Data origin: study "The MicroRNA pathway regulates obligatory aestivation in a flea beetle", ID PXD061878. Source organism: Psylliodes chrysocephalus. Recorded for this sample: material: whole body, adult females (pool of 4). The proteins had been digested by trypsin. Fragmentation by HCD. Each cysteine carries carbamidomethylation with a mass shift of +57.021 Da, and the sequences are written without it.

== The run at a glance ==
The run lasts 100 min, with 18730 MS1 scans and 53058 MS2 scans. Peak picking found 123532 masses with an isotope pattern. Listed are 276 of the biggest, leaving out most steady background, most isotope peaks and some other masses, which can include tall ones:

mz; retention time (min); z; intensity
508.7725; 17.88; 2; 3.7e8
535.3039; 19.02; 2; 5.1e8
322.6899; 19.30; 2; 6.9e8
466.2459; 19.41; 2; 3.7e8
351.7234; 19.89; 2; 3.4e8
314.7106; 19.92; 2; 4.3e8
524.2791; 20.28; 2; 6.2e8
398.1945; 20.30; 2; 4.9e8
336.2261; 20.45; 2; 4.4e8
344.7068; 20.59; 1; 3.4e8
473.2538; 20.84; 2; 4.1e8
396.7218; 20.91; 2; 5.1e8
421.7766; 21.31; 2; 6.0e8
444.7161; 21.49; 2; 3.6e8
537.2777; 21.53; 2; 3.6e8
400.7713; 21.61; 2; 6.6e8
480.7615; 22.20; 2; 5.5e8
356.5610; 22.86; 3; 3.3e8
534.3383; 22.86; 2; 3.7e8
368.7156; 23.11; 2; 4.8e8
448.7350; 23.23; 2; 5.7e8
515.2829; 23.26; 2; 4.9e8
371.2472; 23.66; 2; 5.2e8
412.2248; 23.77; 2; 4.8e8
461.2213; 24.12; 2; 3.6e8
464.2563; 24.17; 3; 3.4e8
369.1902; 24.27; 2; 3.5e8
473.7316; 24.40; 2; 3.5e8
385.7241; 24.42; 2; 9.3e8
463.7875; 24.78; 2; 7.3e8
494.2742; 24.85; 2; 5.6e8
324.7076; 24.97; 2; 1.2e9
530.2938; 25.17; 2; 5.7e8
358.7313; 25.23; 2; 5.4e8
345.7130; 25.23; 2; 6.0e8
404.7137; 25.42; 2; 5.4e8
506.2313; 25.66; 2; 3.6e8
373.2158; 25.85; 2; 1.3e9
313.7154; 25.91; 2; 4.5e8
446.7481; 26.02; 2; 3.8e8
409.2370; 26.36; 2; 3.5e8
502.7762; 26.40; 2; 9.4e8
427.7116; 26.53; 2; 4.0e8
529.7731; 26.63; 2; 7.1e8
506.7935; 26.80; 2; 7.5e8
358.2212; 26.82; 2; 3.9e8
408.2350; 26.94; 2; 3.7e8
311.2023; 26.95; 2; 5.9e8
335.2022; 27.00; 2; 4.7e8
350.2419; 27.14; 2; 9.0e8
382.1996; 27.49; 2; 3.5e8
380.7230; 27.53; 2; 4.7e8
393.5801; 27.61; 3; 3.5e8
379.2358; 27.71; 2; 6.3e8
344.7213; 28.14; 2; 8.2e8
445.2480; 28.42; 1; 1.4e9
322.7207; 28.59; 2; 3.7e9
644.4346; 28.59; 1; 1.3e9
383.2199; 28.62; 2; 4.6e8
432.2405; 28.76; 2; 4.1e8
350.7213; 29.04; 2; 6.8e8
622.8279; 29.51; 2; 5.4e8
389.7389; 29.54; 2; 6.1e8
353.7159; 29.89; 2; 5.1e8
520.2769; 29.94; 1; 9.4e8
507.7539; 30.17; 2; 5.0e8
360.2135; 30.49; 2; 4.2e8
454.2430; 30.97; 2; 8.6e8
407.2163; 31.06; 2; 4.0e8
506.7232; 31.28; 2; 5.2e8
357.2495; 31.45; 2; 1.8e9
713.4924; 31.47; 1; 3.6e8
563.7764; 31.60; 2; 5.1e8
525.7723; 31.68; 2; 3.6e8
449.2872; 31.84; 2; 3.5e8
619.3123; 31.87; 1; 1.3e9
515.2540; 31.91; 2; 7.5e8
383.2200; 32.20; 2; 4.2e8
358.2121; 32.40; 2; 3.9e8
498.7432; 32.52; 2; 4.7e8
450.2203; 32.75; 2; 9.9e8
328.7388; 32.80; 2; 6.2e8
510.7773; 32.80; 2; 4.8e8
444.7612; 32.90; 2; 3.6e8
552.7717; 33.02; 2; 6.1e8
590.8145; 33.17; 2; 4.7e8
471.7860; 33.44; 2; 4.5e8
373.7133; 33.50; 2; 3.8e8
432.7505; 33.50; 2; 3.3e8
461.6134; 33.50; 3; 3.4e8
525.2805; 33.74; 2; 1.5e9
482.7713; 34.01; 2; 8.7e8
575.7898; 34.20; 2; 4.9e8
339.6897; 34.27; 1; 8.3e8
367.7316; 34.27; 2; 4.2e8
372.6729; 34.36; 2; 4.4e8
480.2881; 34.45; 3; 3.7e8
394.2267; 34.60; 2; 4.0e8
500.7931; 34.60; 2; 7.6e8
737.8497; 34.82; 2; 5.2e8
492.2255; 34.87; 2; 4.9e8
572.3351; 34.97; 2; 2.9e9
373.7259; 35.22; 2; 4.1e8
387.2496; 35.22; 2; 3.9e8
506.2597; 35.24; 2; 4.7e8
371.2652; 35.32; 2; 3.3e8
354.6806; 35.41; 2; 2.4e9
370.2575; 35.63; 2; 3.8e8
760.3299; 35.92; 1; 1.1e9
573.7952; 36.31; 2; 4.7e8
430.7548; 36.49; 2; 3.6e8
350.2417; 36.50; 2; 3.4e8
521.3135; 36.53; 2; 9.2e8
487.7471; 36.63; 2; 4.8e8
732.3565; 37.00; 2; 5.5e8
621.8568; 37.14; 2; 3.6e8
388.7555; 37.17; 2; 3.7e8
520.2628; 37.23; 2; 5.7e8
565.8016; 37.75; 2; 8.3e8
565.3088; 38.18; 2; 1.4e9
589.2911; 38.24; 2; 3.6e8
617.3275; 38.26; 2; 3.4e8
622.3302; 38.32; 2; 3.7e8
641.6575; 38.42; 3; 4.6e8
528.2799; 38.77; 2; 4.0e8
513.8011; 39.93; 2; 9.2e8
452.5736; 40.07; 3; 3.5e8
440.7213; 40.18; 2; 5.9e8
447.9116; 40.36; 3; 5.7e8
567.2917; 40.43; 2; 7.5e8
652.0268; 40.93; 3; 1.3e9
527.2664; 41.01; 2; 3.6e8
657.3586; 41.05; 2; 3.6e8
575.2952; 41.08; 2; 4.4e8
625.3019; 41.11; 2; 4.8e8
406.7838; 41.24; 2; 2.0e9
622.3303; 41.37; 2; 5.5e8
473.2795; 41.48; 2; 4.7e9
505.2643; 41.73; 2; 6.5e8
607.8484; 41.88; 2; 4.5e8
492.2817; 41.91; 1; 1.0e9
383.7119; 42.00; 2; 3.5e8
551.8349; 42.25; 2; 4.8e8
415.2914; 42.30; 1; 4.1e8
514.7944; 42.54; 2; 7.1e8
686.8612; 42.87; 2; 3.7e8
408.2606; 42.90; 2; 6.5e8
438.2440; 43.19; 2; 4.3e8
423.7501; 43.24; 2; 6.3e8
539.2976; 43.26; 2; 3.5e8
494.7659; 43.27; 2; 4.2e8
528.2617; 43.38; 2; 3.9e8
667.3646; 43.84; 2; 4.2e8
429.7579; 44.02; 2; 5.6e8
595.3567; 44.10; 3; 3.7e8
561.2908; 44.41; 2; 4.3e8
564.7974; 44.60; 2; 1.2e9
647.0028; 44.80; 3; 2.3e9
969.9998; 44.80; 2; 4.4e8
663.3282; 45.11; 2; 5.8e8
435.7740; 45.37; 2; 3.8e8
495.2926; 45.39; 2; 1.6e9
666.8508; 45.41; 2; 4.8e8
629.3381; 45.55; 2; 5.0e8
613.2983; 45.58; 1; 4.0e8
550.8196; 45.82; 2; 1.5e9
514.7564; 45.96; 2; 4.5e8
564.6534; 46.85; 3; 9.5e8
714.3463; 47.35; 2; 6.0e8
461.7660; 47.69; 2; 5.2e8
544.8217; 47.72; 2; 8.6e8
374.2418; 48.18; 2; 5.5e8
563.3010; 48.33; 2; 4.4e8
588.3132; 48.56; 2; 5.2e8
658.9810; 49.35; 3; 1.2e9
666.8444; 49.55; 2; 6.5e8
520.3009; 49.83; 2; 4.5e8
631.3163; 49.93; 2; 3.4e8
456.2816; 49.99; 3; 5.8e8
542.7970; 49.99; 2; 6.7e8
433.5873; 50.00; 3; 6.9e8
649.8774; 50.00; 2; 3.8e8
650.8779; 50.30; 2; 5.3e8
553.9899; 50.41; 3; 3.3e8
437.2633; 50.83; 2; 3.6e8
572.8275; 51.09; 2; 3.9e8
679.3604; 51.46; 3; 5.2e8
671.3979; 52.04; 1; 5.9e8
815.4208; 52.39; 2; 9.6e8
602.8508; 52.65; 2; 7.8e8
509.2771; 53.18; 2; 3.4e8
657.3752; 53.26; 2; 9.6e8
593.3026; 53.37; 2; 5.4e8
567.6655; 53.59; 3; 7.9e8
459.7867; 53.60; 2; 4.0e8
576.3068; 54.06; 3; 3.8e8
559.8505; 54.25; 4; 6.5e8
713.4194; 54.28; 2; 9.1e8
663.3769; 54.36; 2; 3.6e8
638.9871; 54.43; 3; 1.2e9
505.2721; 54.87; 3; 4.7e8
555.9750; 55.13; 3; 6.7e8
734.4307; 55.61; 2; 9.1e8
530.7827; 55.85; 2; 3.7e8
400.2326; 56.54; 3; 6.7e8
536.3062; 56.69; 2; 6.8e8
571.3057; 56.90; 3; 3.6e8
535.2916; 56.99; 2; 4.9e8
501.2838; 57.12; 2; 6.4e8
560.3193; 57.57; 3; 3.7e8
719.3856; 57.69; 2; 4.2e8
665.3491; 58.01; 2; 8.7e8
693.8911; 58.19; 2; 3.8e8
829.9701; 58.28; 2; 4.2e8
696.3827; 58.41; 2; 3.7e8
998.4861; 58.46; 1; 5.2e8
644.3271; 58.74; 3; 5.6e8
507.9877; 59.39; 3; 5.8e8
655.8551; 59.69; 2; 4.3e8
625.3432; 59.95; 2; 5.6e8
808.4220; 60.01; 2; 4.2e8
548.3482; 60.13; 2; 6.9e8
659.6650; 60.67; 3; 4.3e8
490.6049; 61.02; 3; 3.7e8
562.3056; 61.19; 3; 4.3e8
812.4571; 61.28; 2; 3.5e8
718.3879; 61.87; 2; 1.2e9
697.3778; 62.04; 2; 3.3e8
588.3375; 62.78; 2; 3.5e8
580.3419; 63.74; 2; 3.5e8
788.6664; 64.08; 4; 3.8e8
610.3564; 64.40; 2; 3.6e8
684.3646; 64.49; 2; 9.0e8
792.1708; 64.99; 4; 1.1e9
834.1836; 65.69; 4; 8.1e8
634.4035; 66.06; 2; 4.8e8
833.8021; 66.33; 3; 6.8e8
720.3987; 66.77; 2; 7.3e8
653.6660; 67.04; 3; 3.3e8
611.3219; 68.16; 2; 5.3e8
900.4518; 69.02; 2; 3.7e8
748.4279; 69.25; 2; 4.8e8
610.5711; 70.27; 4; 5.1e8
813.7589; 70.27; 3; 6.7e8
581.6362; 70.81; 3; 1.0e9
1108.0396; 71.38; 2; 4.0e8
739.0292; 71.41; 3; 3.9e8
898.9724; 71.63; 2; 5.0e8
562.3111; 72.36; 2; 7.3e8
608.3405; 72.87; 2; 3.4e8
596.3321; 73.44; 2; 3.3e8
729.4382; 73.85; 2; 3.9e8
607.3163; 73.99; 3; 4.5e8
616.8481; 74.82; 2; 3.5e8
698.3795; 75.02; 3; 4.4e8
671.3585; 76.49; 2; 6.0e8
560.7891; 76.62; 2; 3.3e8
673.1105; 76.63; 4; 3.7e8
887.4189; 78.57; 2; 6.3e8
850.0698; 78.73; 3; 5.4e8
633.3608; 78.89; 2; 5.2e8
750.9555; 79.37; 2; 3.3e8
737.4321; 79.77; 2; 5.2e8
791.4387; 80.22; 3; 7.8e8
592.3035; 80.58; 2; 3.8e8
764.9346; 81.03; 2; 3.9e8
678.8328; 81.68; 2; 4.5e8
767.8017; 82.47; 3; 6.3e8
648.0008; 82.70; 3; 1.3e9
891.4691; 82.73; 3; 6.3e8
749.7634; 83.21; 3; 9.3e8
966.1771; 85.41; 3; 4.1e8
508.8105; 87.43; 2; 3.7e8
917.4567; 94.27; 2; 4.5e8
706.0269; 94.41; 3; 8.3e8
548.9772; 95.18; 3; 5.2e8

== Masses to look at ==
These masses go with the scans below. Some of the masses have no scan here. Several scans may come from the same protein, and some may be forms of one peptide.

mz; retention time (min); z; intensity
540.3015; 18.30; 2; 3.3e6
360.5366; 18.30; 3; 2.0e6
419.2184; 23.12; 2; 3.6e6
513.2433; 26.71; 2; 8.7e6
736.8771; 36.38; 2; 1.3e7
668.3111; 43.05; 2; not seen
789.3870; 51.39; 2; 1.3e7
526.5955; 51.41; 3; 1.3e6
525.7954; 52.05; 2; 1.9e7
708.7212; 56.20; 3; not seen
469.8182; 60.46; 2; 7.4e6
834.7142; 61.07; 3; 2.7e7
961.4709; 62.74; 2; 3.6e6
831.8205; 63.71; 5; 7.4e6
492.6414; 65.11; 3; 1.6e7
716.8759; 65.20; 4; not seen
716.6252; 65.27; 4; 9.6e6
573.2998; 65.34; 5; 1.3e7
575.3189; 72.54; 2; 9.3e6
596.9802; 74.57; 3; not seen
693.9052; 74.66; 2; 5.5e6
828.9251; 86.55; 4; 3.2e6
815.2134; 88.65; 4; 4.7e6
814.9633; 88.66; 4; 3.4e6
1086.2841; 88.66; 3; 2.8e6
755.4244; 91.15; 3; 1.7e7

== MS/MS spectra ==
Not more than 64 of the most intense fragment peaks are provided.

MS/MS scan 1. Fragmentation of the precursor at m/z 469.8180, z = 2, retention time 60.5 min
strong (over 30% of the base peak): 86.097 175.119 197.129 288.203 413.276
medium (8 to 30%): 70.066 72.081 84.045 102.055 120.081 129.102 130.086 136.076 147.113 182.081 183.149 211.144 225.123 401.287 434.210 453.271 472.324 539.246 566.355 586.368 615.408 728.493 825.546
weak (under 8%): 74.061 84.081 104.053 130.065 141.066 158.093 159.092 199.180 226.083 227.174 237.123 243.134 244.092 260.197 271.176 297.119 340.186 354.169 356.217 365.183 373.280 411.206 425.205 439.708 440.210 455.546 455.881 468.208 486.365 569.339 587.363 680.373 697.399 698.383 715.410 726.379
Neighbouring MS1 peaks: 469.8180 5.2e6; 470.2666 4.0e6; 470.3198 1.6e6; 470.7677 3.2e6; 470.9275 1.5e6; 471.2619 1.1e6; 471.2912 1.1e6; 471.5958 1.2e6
Peak annotations: 70.066 [imm(P)], 84.045 [imm(E-H2O)], 84.081 [imm(K-NH3)], 86.097 [imm(L/I)], 102.055 [imm(E)], 129.102 [y(1)-H2O], 130.086 [y(1)-NH3], 147.113 [y(1)], 183.149 [a(2)], 199.180 [internal LI-CO], 211.144 [b(2)], 225.123 [internal IE-H2O], 227.174 [internal LI], 243.134 [internal IE], 260.197 [y(2)], 340.186 [internal PIE], 356.217 [internal IEL], 373.280 [y(3)], 413.276 [y(7)(2+)], 453.271 [b(4)], 486.365 [y(4)], 566.355 [b(5)], 615.408 [y(5)], 728.493 [y(6)], 825.546 [y(7)]
Putative peptide: LPIELILK (very high, 99%)
Protein: Inositol 1,4,5-trisphosphate receptor (PSYICH_LOCUS4456, A0A9P0CRU2)

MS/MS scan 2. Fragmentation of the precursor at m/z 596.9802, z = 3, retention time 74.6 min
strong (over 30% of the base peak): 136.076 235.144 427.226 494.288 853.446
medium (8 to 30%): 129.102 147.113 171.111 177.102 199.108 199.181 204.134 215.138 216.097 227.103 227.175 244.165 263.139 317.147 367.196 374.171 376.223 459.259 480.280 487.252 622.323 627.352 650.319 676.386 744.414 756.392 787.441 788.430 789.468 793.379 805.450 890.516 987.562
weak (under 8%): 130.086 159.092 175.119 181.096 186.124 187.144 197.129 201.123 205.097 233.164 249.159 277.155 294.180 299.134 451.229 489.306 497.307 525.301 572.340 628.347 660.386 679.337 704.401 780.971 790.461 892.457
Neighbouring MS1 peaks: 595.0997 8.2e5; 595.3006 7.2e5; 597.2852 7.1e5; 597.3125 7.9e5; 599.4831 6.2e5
Peak annotations: 129.102 [y(1)-H2O], 130.086 [y(1)-NH3], 136.076 [imm(Y)], 147.113 [y(1)], 186.124 [y(2)-H2O], 187.144 [internal LT-CO], 197.129 [internal LT-H2O], 199.108 [internal PE-CO], 199.181 [internal LL-CO], 204.134 [y(2)], 215.138 [internal LT], 216.097 [internal TN], 227.103 [internal PE], 227.175 [internal LL], 235.144 [a(2)], 249.159 [internal YL-CO], 263.139 [b(2)], 277.155 [internal YL], 299.134 [internal TNT-H2O], 317.147 [internal TNT], 367.196 [y(3)], 374.171 [internal PEF], 376.223 [b(3)], 427.226 [y(7)(2+)], 480.280 [y(4)], 487.252 [internal PEFL], 489.306 [b(4)], 572.340 [b(5)-H2O], 627.352 [y(5)], 650.319 [internal PEFLY], 704.401 [b(6)], 756.392 [y(6)], 787.441 [b(7)-H2O], 805.450 [b(7)], 853.446 [y(7)]
Putative peptide: VYLLTNTMPEFLYGK (very high, 99%)
Protein: Uncharacterized protein (PSYICH_LOCUS10330, A0A9P0D3Y2)
Likely interfering peptide: GFPTLFWVPK (2+, m/z 596.33): 205.097 [b(2)], 244.165 [y(2)], 676.386 [y(5)], 789.468 [y(6)], 890.516 [y(7)], 987.562 [y(8)]

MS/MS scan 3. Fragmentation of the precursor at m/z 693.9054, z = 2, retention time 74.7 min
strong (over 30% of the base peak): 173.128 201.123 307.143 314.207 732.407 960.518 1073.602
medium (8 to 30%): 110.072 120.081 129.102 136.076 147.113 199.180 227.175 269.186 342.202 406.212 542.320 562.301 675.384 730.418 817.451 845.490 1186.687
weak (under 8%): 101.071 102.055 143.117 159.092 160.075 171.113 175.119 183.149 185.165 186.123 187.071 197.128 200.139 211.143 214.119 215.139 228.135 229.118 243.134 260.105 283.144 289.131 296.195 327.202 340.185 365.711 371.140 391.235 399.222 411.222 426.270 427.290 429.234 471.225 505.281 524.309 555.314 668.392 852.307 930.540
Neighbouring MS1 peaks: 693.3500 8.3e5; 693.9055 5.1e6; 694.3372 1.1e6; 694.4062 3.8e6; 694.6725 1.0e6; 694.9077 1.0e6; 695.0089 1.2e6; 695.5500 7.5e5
Peak annotations: 129.102 [y(1)-H2O], 143.117 [internal IG-CO], 147.113 [y(1)], 171.113 [internal IG], 173.128 [a(2)], 199.180 [internal LI-CO], 201.123 [b(2)], 227.175 [internal LI], 228.135 [internal GLG], 229.118 [internal LD], 260.105 [internal VC], 289.131 [y(2)-H2O], 296.195 [b(3)-H2O], 307.143 [y(2)], 314.207 [b(3)], 327.202 [internal GLGV], 342.202 [internal ILD], 399.222 [internal LDIG], 406.212 [y(3)], 427.290 [b(4)], 505.281 [y(4)], 524.309 [b(5)-H2O], 542.320 [b(5)], 562.301 [y(5)], 675.384 [y(6)], 732.407 [y(7)], 845.490 [y(8)], 960.518 [y(9)], 1073.602 [y(10)], 1186.687 [y(11)]
Putative peptide: SLILDIGLGVVCK (very high, 99%)
Protein: Partial AB-hydrolase lipase domain-containing protein (PSYICH_LOCUS6016, A0A9P0CMV8)

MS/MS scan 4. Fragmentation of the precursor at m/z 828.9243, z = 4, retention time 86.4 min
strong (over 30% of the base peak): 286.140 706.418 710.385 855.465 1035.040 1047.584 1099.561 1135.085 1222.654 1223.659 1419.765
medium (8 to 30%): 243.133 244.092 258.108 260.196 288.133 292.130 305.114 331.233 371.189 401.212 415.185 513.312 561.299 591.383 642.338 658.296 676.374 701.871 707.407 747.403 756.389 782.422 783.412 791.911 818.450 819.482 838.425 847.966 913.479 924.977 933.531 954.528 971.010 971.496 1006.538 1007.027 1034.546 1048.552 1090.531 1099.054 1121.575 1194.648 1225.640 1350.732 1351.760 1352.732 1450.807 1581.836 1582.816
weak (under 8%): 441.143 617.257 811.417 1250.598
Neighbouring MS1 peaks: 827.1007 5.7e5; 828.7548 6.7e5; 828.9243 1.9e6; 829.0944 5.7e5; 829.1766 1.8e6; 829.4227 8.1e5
Peak annotations: 331.233 [y(3)], 371.189 [internal ELQ], 591.383 [y(5)], 642.338 [b(6)], 701.871 [y(12)-NH3(2+)], 706.418 [y(6)], 710.385 [y(12)(2+)], 756.389 [b(7)], 783.412 [y(13)-NH3(2+)], 791.911 [y(13)(2+)], 819.482 [y(7)], 838.425 [b(8)-NH3], 855.465 [b(8)], 933.531 [y(8)], 954.528 [b(9)], 1047.584 [y(9)], 1194.648 [y(10)], 1419.765 [y(12)], 1582.816 [y(13)]
Putative peptide: LASELQNVVENYQIEYPQFNNLDFLLAK (high, 90%)
Protein: Partial AB-hydrolase lipase domain-containing protein (PSYICH_LOCUS6016, A0A9P0CMV8)

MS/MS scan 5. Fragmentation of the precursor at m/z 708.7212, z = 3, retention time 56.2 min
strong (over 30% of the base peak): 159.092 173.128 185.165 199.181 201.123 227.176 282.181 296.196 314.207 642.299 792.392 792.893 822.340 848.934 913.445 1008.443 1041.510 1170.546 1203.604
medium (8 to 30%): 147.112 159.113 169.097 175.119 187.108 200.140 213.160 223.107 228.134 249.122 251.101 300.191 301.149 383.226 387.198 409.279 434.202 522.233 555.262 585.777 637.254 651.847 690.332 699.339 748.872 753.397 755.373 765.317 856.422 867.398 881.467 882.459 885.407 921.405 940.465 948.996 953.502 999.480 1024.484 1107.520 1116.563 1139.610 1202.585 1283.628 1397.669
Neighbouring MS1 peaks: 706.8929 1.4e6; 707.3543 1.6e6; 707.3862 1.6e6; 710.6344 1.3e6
Peak annotations: 159.113 [internal SV-CO], 169.097 [internal SV-H2O], 173.128 [internal LS-CO], 175.119 [y(1)], 187.108 [internal SV], 199.181 [a(2)], 200.140 [internal NL-CO], 201.123 [internal LS], 227.176 [b(2)], 228.134 [internal NL], 282.181 [internal LSV-H2O], 296.196 [b(3)-H2O], 300.191 [internal LSV], 301.149 [internal SVN], 314.207 [b(3)], 409.279 [b(4)-H2O], 555.262 [y(4)], 585.777 [y(10)(2+)], 642.299 [y(5)], 690.332 [y(12)-H2O(2+)], 699.339 [y(12)(2+)], 748.872 [y(13)(2+)], 755.373 [y(6)], 792.392 [y(14)(2+)], 792.893 [y(14)(2+) M+1], 848.934 [y(15)(2+)], 856.422 [y(7)], 913.445 [y(8)], 940.465 [y(17)-NH3(2+)], 948.996 [y(17)(2+)], 1024.484 [y(9)-NH3], 1041.510 [y(9)], 1170.546 [y(10)], 1283.628 [y(11)], 1397.669 [y(12)]
Putative peptide: LLSILSVNLEQGTISHNER with an M+1 precursor (very high, 99%)
Protein: Inositol 1,4,5-trisphosphate receptor (PSYICH_LOCUS4456, A0A9P0CRU2)

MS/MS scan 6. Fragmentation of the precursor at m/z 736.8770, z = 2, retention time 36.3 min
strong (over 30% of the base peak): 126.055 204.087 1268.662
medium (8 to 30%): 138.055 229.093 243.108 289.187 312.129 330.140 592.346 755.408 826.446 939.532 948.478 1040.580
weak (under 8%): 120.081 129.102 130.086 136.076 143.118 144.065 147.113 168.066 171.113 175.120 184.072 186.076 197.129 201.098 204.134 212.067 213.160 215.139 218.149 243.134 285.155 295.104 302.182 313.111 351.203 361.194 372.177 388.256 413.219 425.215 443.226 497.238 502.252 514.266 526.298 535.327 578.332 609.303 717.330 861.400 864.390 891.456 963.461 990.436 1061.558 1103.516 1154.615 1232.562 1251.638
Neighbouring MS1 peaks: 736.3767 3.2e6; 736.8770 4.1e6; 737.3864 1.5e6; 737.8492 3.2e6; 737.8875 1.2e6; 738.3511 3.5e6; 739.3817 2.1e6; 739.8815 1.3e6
Peak annotations: -
Putative peptide: not identified
Some peaks fit a peptide that may have been co-isolated: IEELEEEVEAER (2+, m/z 737.85): 175.120 [y(1)], 243.134 [b(2)], 372.177 [b(3)], 861.400 [y(7)], 990.436 [y(8)], 1103.516 [y(9)], 1232.562 [y(10)]

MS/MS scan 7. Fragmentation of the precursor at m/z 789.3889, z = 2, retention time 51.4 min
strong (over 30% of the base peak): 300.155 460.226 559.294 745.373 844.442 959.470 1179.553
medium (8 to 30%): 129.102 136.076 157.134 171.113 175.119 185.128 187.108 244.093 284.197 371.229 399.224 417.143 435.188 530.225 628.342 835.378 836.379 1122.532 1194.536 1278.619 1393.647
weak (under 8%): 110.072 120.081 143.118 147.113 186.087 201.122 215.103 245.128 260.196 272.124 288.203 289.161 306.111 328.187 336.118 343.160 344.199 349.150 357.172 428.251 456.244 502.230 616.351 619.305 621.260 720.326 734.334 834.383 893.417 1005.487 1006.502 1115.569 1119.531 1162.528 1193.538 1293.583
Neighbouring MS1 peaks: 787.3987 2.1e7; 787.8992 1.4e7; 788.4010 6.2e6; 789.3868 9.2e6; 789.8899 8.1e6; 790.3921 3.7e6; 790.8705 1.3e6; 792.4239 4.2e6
Peak annotations: 136.076 [imm(Y)], 157.134 [a(2)], 175.119 [y(1)], 185.128 [b(2)], 187.108 [internal DV-CO], 215.103 [internal DV], 272.124 [internal DVG], 289.161 [y(2)], 300.155 [b(3)], 336.118 [internal GYD], 343.160 [internal ADVG], 371.229 [a(4)], 399.224 [b(4)], 428.251 [a(5)], 435.188 [internal DVGY], 456.244 [b(5)], 460.226 [y(4)], 559.294 [y(5)], 619.305 [b(6)], 734.334 [b(7)], 745.373 [y(6)], 844.442 [y(7)], 959.470 [y(8)], 1122.532 [y(9)], 1162.528 [y(10)-NH3], 1179.553 [y(10)], 1278.619 [y(11)], 1393.647 [y(12)]
Putative peptide: LADVGYDVWVGNNR (very high, 99%)
Protein: Partial AB-hydrolase lipase domain-containing protein (PSYICH_LOCUS6016, A0A9P0CMV8)

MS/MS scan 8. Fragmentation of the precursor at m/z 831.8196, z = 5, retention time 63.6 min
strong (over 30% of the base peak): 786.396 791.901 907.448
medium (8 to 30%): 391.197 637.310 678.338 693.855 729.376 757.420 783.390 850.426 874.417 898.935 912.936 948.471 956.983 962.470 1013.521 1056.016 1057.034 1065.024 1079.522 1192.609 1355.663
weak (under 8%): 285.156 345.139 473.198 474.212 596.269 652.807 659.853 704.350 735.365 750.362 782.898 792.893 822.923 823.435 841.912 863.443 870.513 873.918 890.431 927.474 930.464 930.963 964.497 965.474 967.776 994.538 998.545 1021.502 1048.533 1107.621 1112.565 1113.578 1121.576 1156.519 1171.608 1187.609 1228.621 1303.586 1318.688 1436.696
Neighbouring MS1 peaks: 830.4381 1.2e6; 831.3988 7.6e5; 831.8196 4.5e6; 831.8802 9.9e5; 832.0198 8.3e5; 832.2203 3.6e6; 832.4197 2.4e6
Peak annotations: 345.139 [b(4)], 473.198 [b(5)], 637.310 [y(10)(2+)], 693.855 [y(11)(2+)], 729.376 [y(12)(2+)], 786.396 [y(13)(2+)], 841.912 [y(14)-NH3(2+)], 850.426 [y(14)(2+)], 898.935 [y(15)-NH3(2+)], 907.448 [y(15)(2+)], 948.471 [y(16)-NH3(2+)], 956.983 [y(16)(2+)], 1013.521 [y(17)(2+)], 1021.502 [b(20)(2+)], 1048.533 [y(18)-NH3(2+)], 1056.016 [b(21)-H2O(2+)], 1057.034 [y(18)(2+)], 1065.024 [b(21)(2+)], 1112.565 [b(22)-H2O(2+)], 1113.578 [y(19)(2+)]
Putative peptide: GAESQTSAADIHKPSGIMFLSLVNQNALGCWNTNRPLR with an M+1 precursor (high, 90%)
Protein: Uncharacterized protein (PSYICH_LOCUS10330, A0A9P0D3Y2)

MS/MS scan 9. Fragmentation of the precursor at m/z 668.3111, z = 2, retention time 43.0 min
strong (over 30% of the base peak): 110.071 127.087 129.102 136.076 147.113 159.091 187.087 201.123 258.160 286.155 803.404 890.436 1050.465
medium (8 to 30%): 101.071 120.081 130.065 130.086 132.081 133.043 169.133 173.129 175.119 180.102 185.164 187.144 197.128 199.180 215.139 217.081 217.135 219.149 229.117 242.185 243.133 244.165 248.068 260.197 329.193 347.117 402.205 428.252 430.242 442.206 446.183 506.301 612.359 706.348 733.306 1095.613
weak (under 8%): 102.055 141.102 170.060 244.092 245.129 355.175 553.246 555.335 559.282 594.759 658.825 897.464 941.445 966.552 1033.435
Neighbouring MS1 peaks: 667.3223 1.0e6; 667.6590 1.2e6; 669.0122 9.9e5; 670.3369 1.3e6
Peak annotations: 102.055 [imm(E)], 120.081 [imm(F)], 133.043 [imm(C(cam))], 159.091 [imm(W)], 175.119 [y(1)], 217.135 [internal PF-CO], 245.129 [internal PF], 248.068 [internal CS], 258.160 [a(2)], 286.155 [b(2)], 329.193 [y(3)], 347.117 [internal WC], 402.205 [y(7)(2+)], 430.242 [y(4)], 446.183 [b(3)], 559.282 [y(5)], 706.348 [y(6)], 803.404 [y(7)], 890.436 [y(8)], 1033.435 [y(9)-NH3], 1050.465 [y(9)]
Putative peptide: VWCSPFETPGR (very high, 99%)
Protein: lysozyme (PSYICH_LOCUS7935, A0A9P0CW05)

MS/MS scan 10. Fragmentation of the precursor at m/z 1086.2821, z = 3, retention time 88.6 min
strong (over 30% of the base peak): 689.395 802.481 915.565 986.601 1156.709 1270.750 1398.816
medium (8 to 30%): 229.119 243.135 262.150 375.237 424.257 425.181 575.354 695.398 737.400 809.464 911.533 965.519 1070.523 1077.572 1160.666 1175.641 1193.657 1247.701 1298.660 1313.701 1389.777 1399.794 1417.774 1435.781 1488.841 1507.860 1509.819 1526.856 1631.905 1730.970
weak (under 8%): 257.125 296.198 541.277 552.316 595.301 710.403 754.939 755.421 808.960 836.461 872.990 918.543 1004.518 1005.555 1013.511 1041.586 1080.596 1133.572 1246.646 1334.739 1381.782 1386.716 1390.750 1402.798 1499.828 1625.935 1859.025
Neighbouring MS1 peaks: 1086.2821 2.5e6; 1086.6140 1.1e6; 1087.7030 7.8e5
Peak annotations: 243.135 [b(2)], 257.125 [internal QQ], 262.150 [y(2)], 296.198 [internal PVV], 375.237 [y(3)], 424.257 [internal PVVQ], 552.316 [internal PVVQQ], 575.354 [y(5)], 689.395 [y(6)], 710.403 [b(7)], 754.939 [y(14)-H2O(2+)], 755.421 [y(14)-NH3(2+)], 802.481 [y(7)], 911.533 [y(17)(2+)], 915.565 [y(8)], 986.601 [y(9)], 1077.572 [b(21)-H2O(2+)], 1080.596 [precursor-NH3(3+)], 1156.709 [y(11)], 1160.666 [b(11)], 1247.701 [b(12)], 1270.750 [y(12)], 1334.739 [b(13)], 1381.782 [y(13)-NH3], 1398.816 [y(13)], 1402.798 [y(27)(2+)], 1417.774 [b(14)-H2O], 1435.781 [b(14)], 1507.860 [y(29)(2+)], 1509.819 [y(14)-NH3], 1526.856 [y(14)], 1625.935 [y(15)], 1631.905 [b(16)], 1730.970 [b(17)], 1859.025 [b(18)]
Putative peptide: EIPIGSLVTHLSSTPVVQQNAVALINSLLSR (very high, 99%)
Protein: ELMO domain-containing protein (PSYICH_LOCUS7800, A0A9P0GCA8)

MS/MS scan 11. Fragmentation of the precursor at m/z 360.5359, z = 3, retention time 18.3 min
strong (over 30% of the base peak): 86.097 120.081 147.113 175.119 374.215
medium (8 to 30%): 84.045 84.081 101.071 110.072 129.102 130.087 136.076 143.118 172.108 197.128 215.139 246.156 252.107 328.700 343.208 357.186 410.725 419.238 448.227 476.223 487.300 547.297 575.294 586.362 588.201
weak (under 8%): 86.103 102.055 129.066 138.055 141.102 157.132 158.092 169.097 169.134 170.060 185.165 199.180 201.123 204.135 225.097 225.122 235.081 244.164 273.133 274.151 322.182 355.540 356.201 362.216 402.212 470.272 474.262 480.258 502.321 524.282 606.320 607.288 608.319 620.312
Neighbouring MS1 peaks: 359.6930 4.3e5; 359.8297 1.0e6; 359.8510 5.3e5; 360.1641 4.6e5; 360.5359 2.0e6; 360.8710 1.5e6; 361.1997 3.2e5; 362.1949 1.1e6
Peak annotations: 84.045 [imm(E-H2O)], 86.097 [imm(L/I)], 101.071 [imm(Q)], 102.055 [a(1)], 110.072 [imm(H)], 158.092 [y(1)-NH3], 175.119 [y(1)], 215.139 [a(2)], 225.122 [b(2)-H2O], 246.156 [y(2)], 252.107 [internal NH], 356.201 [y(3)-H2O], 357.186 [y(3)-NH3], 362.216 [y(6)(2+)], 374.215 [y(3)], 410.725 [y(7)-NH3(2+)], 419.238 [y(7)(2+)], 470.272 [y(4)-NH3], 476.223 [b(4)-H2O], 487.300 [y(4)], 575.294 [b(5)-H2O], 586.362 [y(5)]
Putative peptide: ELNHVLQAR (very high, 99%)
Protein: Partial AB-hydrolase lipase domain-containing protein (PSYICH_LOCUS6016, A0A9P0CMV8)

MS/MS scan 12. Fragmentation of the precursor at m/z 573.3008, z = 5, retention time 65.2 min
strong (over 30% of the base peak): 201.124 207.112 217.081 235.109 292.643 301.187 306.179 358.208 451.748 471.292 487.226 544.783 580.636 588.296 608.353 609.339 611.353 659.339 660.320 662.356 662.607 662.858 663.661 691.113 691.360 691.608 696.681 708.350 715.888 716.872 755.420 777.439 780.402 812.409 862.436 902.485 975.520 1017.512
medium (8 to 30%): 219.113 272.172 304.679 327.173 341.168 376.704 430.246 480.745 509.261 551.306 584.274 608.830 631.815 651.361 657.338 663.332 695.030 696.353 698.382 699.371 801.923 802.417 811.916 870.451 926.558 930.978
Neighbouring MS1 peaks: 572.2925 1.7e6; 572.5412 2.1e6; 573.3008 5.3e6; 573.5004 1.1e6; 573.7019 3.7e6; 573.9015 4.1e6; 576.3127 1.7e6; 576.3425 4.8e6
Peak annotations: 217.081 [b(2)], 235.109 [b(4)-H2O(2+)], 292.643 [b(5)(2+)], 301.187 [y(3)], 304.679 [y(6)(2+)], 341.168 [b(6)(2+)], 358.208 [y(4)], 451.748 [y(8)(2+)], 471.292 [y(5)], 487.226 [b(4)], 509.261 [y(9)(2+)], 544.783 [y(10)(2+)], 580.636 [y(17)(3+)], 584.274 [b(5)], 588.296 [y(11)(2+)], 608.353 [y(6)], 631.815 [y(12)(2+)], 657.338 [y(19)(3+)], 659.339 [b(12)(2+)], 660.320 [y(13)(2+)], 695.030 [y(20)(3+)], 708.350 [y(14)-NH3(2+)], 715.888 [b(13)(2+)], 716.872 [y(14)(2+)], 755.420 [y(7)], 780.402 [b(7)], 801.923 [y(16)(2+)], 870.451 [y(17)(2+)], 902.485 [y(8)], 975.520 [b(9)-NH3], 1017.512 [y(9)]
Putative peptide: TDNRPPVLVMHGLLGSSADFFHIGPGK (very high, 99%)
Protein: Partial AB-hydrolase lipase domain-containing protein (PSYICH_LOCUS6016, A0A9P0CMV8)

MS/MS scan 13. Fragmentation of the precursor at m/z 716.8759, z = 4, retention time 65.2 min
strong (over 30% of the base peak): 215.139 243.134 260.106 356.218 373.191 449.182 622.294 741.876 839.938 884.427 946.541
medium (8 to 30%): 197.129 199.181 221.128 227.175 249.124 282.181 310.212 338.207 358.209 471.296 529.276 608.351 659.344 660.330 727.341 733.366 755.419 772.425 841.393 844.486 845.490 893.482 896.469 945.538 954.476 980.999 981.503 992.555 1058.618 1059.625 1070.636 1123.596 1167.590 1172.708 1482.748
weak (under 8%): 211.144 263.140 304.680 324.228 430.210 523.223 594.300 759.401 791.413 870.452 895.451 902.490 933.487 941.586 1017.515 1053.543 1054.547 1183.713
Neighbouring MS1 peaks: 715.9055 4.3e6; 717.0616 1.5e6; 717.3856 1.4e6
Peak annotations: 304.680 [y(6)(2+)], 358.209 [y(4)], 471.296 [y(5)], 608.351 [y(6)], 659.344 [b(12)(2+)], 660.330 [y(13)(2+)], 755.419 [y(7)], 772.425 [b(14)(2+)], 870.452 [y(17)(2+)], 893.482 [b(8)], 902.490 [y(8)], 980.999 [b(19)(2+)], 981.503 [b(19)(2+) M+1], 992.555 [b(9)], 1017.515 [y(9)], 1054.547 [b(20)(2+)], 1123.596 [b(10)]
Putative peptide: TDNRPPVLVMHGLLGSSADFFHIGPGK with an M+2 precursor (high, 90%)
Protein: Partial AB-hydrolase lipase domain-containing protein (PSYICH_LOCUS6016, A0A9P0CMV8)

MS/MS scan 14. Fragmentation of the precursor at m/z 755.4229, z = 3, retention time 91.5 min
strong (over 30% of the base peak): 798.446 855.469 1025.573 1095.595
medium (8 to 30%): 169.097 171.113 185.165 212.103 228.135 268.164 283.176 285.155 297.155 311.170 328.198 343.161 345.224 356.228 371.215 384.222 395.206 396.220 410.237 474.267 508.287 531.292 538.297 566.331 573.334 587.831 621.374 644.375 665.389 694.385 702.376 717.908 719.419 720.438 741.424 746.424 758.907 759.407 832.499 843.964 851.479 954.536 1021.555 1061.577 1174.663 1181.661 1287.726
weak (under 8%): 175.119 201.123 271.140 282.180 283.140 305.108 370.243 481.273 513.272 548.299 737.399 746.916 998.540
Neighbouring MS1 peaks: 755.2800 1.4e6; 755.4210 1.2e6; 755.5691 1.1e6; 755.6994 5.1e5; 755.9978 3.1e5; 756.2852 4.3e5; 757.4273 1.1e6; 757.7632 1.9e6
Peak annotations: 175.119 [y(1)], 185.165 [a(2)], 395.206 [y(3)], 508.287 [y(4)], 548.299 [y(9)(2+)], 566.331 [b(7)], 621.374 [y(5)], 665.389 [b(8)], 720.438 [y(6)], 851.479 [y(7)], 998.540 [y(8)], 1021.555 [b(11)], 1095.595 [y(9)]
Putative peptide: IVGGAPAVLNEFPFMVILGYR with an M+1 precursor (high, 90%)
Protein: CLIP domain-containing serine protease (PSYICH_LOCUS4669, A0A9P0G5X7)

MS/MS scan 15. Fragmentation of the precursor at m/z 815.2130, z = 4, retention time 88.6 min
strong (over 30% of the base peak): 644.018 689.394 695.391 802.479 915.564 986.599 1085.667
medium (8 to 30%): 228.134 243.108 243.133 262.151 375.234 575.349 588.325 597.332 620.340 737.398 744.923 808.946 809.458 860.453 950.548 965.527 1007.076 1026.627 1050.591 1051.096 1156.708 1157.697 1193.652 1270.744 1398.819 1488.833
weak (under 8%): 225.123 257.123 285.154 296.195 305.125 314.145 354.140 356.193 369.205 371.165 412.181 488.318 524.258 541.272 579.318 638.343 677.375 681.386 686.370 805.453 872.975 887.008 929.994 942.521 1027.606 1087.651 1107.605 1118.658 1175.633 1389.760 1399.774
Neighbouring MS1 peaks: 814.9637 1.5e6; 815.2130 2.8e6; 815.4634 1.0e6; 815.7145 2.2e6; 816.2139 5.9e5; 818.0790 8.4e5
Peak annotations: 225.123 [b(2)-H2O], 228.134 [internal VQ], 243.108 [internal QN], 243.133 [b(2)], 257.123 [internal QQ], 262.151 [y(2)], 285.154 [internal NAV], 296.195 [internal PVV], 314.145 [internal QNA], 356.193 [internal VQQ], 371.165 [internal QQN], 375.234 [y(3)], 488.318 [y(4)], 575.349 [y(5)], 579.318 [b(6)-H2O], 597.332 [b(6)], 689.394 [y(6)], 802.479 [y(7)], 915.564 [y(8)], 986.599 [y(9)], 1085.667 [y(10)], 1156.708 [y(11)], 1270.744 [y(12)], 1398.819 [y(13)]
Putative peptide: EIPIGSLVTHLSSTPVVQQNAVALINSLLSR with an M+1 precursor (high, 90%)
Protein: ELMO domain-containing protein (PSYICH_LOCUS7800, A0A9P0GCA8)

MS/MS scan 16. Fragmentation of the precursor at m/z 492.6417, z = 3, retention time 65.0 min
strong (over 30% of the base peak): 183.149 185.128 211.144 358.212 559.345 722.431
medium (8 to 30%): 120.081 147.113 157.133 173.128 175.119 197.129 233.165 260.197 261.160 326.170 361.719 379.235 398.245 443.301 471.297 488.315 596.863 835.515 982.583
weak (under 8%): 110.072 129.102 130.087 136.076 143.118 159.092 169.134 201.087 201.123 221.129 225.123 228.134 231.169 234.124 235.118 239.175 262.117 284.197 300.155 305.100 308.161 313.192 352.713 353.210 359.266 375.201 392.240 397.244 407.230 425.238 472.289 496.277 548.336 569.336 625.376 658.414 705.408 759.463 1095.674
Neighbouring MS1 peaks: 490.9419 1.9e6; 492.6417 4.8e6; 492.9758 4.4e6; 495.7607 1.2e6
Peak annotations: 110.072 [imm(H)], 120.081 [imm(F)], 157.133 [a(2)], 169.134 [internal VP-CO], 173.128 [internal SI-CO], 175.119 [y(1)], 183.149 [internal PL-CO], 185.128 [b(2)], 197.129 [internal VP], 201.123 [internal SI], 211.144 [internal PL], 233.165 [internal LF-CO], 235.118 [internal PH], 261.160 [internal LF], 284.197 [b(3)], 313.192 [y(5)(2+)], 352.713 [y(6)-H2O(2+)], 358.212 [internal PLF], 361.719 [y(6)(2+)], 398.245 [y(10)(3+)], 471.297 [internal PLFI], 488.315 [y(4)], 548.336 [y(9)(2+)], 596.863 [y(10)(2+)], 625.376 [y(5)], 705.408 [y(6)-NH3], 722.431 [y(6)], 835.515 [y(7)], 982.583 [y(8)], 1095.674 [y(9)]
Putative peptide: LAVPLFIPHSILR (very high, 99%)
Protein: Cytochrome P450 (PSYICH_LOCUS2477, A0A9P0CK57)

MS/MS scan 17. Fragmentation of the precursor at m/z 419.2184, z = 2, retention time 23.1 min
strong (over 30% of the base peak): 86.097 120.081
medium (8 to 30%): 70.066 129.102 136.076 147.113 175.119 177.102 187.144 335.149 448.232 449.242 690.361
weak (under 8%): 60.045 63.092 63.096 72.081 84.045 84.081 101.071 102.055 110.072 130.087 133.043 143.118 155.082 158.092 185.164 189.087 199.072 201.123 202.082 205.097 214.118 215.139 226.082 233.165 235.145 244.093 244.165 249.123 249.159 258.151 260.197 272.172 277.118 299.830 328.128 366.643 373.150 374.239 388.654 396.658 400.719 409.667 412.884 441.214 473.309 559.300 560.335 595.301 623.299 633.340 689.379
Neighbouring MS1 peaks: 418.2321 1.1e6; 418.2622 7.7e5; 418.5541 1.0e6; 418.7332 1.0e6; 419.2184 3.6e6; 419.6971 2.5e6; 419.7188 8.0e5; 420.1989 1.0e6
Peak annotations: 72.081 [imm(V)], 84.081 [imm(K-NH3)], 86.097 [imm(L/I)], 120.081 [imm(F)], 129.102 [y(1)-H2O], 130.087 [y(1)-NH3], 133.043 [imm(C(cam))], 147.113 [y(1)], 177.102 [a(2)], 205.097 [b(2)], 214.118 [internal VN], 260.197 [y(2)], 374.239 [y(3)], 473.309 [y(4)], 633.340 [y(5)], 690.361 [y(6)]
Putative peptide: FGCVNIK (very high, 99%)
Protein: Cytochrome P450 (PSYICH_LOCUS2477, A0A9P0CK57)

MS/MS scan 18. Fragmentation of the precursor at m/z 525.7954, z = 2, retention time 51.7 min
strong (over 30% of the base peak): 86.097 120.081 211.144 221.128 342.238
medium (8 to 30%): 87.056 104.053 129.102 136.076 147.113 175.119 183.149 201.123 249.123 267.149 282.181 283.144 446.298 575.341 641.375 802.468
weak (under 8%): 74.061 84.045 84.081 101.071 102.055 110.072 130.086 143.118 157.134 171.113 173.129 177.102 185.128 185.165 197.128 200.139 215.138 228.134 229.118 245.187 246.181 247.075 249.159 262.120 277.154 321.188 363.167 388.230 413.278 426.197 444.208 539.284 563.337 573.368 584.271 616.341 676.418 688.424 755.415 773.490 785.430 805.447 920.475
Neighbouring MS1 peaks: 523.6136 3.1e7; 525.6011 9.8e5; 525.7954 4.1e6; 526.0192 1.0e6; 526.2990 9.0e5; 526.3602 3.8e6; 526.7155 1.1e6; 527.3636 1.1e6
Peak annotations: 74.061 [a(1)], 84.045 [imm(E-H2O)], 84.081 [imm(K-NH3)], 86.097 [imm(L/I)], 87.056 [imm(N)], 102.055 [imm(E)], 120.081 [imm(F)], 129.102 [y(1)-H2O], 130.086 [y(1)-NH3], 147.113 [y(1)], 173.129 [internal SL-CO], 200.139 [internal NI-CO], 201.123 [internal SL], 215.138 [y(4)-NH3(2+)], 221.128 [a(2)], 228.134 [internal NI], 246.181 [y(2)], 249.123 [b(2)], 262.120 [internal FN], 342.238 [y(3)-NH3], 363.167 [b(3)], 444.208 [internal NIES], 446.298 [y(4)], 575.341 [y(5)], 688.424 [y(6)], 802.468 [y(7)]
Putative peptide: TFNIESLVK (very high, 99%)
Protein: Partial AB-hydrolase lipase domain-containing protein (PSYICH_LOCUS6016, A0A9P0CMV8)

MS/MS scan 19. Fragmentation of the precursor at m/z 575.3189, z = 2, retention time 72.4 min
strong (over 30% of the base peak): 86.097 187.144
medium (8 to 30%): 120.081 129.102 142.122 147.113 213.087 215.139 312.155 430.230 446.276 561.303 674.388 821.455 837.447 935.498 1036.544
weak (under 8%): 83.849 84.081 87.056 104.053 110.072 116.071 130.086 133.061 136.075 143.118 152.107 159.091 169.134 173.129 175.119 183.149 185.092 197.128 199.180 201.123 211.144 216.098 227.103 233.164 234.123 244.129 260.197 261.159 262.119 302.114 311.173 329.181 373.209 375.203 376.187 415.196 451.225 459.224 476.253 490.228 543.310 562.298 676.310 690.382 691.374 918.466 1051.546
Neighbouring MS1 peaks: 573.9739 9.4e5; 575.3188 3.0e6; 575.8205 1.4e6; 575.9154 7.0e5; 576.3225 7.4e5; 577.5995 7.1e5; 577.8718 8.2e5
Peak annotations: 84.081 [imm(K-NH3)], 86.097 [imm(L/I)], 87.056 [imm(N)], 120.081 [imm(F)], 129.102 [y(1)-H2O], 130.086 [y(1)-NH3], 147.113 [y(1)], 159.091 [imm(W)], 187.144 [a(2)], 197.128 [b(2)-H2O], 215.139 [b(2)], 216.098 [internal TN], 233.164 [internal FL-CO], 234.123 [internal NF-CO], 260.197 [y(2)], 261.159 [internal FL], 262.119 [internal NF], 302.114 [internal DW], 311.173 [b(3)-H2O], 312.155 [b(3)-NH3], 329.181 [b(3)], 375.203 [internal NFL], 376.187 [internal FLD], 415.196 [internal LDW], 446.276 [y(3)], 459.224 [b(4)-NH3], 476.253 [b(4)], 490.228 [internal NFLD], 561.303 [y(4)], 674.388 [y(5)], 821.455 [y(6)], 918.466 [y(7)-NH3], 935.498 [y(7)], 1036.544 [y(8)]
Putative peptide: ITNFLDWIK (very high, 99%)
Protein: CLIP domain-containing serine protease (PSYICH_LOCUS4669, A0A9P0G5X7)

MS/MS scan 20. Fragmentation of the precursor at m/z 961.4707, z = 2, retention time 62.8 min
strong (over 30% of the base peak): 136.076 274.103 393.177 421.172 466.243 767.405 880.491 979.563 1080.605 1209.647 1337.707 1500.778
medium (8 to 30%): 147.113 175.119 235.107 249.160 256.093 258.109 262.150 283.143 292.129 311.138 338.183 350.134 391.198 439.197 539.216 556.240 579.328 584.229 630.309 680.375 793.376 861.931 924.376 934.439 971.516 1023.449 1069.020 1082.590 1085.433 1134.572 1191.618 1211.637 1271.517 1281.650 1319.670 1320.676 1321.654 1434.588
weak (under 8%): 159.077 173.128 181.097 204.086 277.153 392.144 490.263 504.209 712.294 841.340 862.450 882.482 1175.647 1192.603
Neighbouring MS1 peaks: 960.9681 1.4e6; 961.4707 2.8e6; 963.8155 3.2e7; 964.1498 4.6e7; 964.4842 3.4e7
Peak annotations: 136.076 [imm(Y)], 159.077 [b(2)], 175.119 [y(1)], 256.093 [b(3)-H2O], 258.109 [internal QE], 274.103 [b(3)], 283.143 [internal FY-CO], 292.129 [internal YQ], 311.138 [internal FY], 338.183 [y(2)], 350.134 [internal SDF], 393.177 [a(4)], 421.172 [b(4)], 439.197 [internal FYQ], 466.243 [y(3)], 556.240 [a(5)], 579.328 [y(4)], 584.229 [b(5)], 680.375 [y(5)], 712.294 [b(6)], 767.405 [y(6)], 841.340 [b(7)], 880.491 [y(7)], 924.376 [b(8)-H2O], 979.563 [y(8)], 1023.449 [b(9)-H2O], 1080.605 [y(9)], 1209.647 [y(10)], 1320.676 [y(11)-NH3], 1337.707 [y(11)], 1500.778 [y(12)]
Putative peptide: ASDFYQETVLSTIQYR with an M+1 precursor (very high, 99%)
Protein: Cytochrome P450 (PSYICH_LOCUS2477, A0A9P0CK57)

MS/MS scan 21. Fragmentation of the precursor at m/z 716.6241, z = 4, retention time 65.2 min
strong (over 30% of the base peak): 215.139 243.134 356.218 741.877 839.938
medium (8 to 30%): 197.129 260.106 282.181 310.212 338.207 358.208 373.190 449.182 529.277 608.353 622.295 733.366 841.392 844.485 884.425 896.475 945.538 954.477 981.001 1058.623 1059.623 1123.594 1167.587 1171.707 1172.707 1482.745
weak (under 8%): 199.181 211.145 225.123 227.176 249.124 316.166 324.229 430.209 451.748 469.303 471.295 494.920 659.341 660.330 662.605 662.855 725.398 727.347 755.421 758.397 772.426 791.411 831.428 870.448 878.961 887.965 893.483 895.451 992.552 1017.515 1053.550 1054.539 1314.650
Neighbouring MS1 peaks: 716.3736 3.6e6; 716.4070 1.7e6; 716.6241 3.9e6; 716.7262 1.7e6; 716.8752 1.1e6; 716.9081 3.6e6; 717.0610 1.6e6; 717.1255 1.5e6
Peak annotations: 358.208 [y(4)], 451.748 [y(8)(2+)], 471.295 [y(5)], 608.353 [y(6)], 659.341 [b(12)(2+)], 660.330 [y(13)(2+)], 755.421 [y(7)], 772.426 [b(14)(2+)], 870.448 [y(17)(2+)], 878.961 [b(17)-H2O(2+)], 887.965 [b(17)(2+)], 893.483 [b(8)], 981.001 [b(19)(2+)], 992.552 [b(9)], 1017.515 [y(9)], 1054.539 [b(20)(2+)], 1123.594 [b(10)]
Putative peptide: TDNRPPVLVMHGLLGSSADFFHIGPGK with an M+1 precursor (high, 90%)
Protein: Partial AB-hydrolase lipase domain-containing protein (PSYICH_LOCUS6016, A0A9P0CMV8)

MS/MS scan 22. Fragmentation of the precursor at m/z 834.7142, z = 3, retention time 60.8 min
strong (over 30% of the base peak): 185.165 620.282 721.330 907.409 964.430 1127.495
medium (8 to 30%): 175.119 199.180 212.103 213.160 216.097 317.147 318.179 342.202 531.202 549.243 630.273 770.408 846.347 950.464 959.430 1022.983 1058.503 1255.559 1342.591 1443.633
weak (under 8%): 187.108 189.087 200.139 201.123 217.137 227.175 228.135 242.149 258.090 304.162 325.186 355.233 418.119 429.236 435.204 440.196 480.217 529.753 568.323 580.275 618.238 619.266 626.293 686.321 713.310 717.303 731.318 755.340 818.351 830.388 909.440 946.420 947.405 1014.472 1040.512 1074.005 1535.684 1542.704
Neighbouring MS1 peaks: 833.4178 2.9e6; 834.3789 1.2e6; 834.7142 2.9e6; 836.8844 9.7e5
Peak annotations: -
Putative peptide: unknown

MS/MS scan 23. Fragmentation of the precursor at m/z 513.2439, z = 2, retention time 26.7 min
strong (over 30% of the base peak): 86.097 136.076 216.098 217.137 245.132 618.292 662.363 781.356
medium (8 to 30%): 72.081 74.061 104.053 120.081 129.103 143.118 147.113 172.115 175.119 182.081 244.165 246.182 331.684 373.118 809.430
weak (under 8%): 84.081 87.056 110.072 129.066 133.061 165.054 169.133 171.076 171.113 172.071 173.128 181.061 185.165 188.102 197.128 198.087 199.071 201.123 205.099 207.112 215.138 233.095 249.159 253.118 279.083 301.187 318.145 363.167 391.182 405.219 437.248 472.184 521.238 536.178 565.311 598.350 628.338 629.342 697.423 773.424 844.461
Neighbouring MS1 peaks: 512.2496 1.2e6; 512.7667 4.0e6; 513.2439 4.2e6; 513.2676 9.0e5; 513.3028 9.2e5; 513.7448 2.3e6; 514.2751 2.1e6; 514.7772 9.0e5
Peak annotations: 72.081 [imm(V)], 84.081 [imm(K-NH3)], 86.097 [imm(L/I)], 104.053 [imm(M)], 129.103 [y(1)-H2O], 136.076 [imm(Y)], 147.113 [y(1)], 217.137 [a(2)], 245.132 [b(2)], 246.182 [y(2)], 373.118 [internal PCD], 391.182 [y(6)(2+)], 472.184 [internal PCDV], 521.238 [y(4)], 536.178 [internal YPCD], 618.292 [y(5)], 781.356 [y(6)]
Putative peptide: MIYPCDVK (very high, 99%)
Protein: Uncharacterized protein (PSYICH_LOCUS10330, A0A9P0D3Y2)

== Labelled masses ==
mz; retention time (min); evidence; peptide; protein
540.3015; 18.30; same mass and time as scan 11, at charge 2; ELNHVLQAR; Partial AB-hydrolase lipase domain-containing protein (A0A9P0CMV8)
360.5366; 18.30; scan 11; ELNHVLQAR; Partial AB-hydrolase lipase domain-containing protein (A0A9P0CMV8)
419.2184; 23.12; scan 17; FGCVNIK; Cytochrome P450 (A0A9P0CK57)
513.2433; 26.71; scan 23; MIYPCDVK; Uncharacterized protein (A0A9P0D3Y2)
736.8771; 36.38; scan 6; unknown; -
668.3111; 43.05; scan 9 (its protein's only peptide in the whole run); VWCSPFETPGR; lysozyme (A0A9P0CW05) (rests on one peptide)
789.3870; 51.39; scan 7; LADVGYDVWVGNNR; Partial AB-hydrolase lipase domain-containing protein (A0A9P0CMV8)
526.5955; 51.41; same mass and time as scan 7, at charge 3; LADVGYDVWVGNNR; Partial AB-hydrolase lipase domain-containing protein (A0A9P0CMV8)
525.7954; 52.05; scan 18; TFNIESLVK; Partial AB-hydrolase lipase domain-containing protein (A0A9P0CMV8)
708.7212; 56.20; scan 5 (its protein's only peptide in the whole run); LLSILSVNLEQGTISHNER with an M+1 precursor; Inositol 1,4,5-trisphosphate receptor (A0A9P0CRU2) (rests on one peptide)
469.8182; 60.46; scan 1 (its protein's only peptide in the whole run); LPIELILK; Inositol 1,4,5-trisphosphate receptor (A0A9P0CRU2) (rests on one peptide)
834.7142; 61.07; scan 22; unknown; -
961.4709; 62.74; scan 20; ASDFYQETVLSTIQYR with an M+1 precursor; Cytochrome P450 (A0A9P0CK57)
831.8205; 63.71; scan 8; GAESQTSAADIHKPSGIMFLSLVNQNALGCWNTNRPLR with an M+1 precursor; Uncharacterized protein (A0A9P0D3Y2)
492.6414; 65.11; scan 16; LAVPLFIPHSILR; Cytochrome P450 (A0A9P0CK57)
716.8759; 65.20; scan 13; TDNRPPVLVMHGLLGSSADFFHIGPGK with an M+2 precursor; Partial AB-hydrolase lipase domain-containing protein (A0A9P0CMV8)
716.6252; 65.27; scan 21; TDNRPPVLVMHGLLGSSADFFHIGPGK with an M+1 precursor; Partial AB-hydrolase lipase domain-containing protein (A0A9P0CMV8)
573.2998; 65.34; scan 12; TDNRPPVLVMHGLLGSSADFFHIGPGK; Partial AB-hydrolase lipase domain-containing protein (A0A9P0CMV8)
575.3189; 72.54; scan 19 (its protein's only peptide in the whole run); ITNFLDWIK; CLIP domain-containing serine protease (A0A9P0G5X7) (rests on one peptide)
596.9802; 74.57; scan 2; VYLLTNTMPEFLYGK; Uncharacterized protein (A0A9P0D3Y2)
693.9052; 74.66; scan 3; SLILDIGLGVVCK; Partial AB-hydrolase lipase domain-containing protein (A0A9P0CMV8)
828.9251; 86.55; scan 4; LASELQNVVENYQIEYPQFNNLDFLLAK; Partial AB-hydrolase lipase domain-containing protein (A0A9P0CMV8)
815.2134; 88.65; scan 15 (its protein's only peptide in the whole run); EIPIGSLVTHLSSTPVVQQNAVALINSLLSR with an M+1 precursor; ELMO domain-containing protein (A0A9P0GCA8) (rests on one peptide)
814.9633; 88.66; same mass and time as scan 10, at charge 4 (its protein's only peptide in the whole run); EIPIGSLVTHLSSTPVVQQNAVALINSLLSR; ELMO domain-containing protein (A0A9P0GCA8) (rests on one peptide)
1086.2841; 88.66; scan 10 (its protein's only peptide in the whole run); EIPIGSLVTHLSSTPVVQQNAVALINSLLSR; ELMO domain-containing protein (A0A9P0GCA8) (rests on one peptide)
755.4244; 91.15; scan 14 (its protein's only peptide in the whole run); IVGGAPAVLNEFPFMVILGYR with an M+1 precursor; CLIP domain-containing serine protease (A0A9P0G5X7) (rests on one peptide)

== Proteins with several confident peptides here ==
- Scans 1 and 5: 2 peptides of Inositol 1,4,5-trisphosphate receptor (PSYICH_LOCUS4456, A0A9P0CRU2). These scans cover residues 442-460 and 755-762 of its 2729 residues.
- Scans 2, 8 and 23: 3 peptides of Uncharacterized protein (PSYICH_LOCUS10330, A0A9P0D3Y2). These scans cover residues 651-688, 700-707 and 713-727 of its 812 residues.
- Scans 3, 4, 7, 11, 12, 13, 18 and 21: 6 peptides of Partial AB-hydrolase lipase domain-containing protein (PSYICH_LOCUS6016, A0A9P0CMV8). These scans cover residues 39-47, 80-106, 112-125, 246-258, 302-310 and 364-391 of its 476 residues.
- Scans 14 and 19: 2 peptides of CLIP domain-containing serine protease (PSYICH_LOCUS4669, A0A9P0G5X7). These scans cover residues 123-143 and 357-365 of its 369 residues.
- Scans 16, 17 and 20: 3 peptides of Cytochrome P450 (PSYICH_LOCUS2477, A0A9P0CK57). These scans cover residues 171-177, 225-237 and 248-263 of its 502 residues.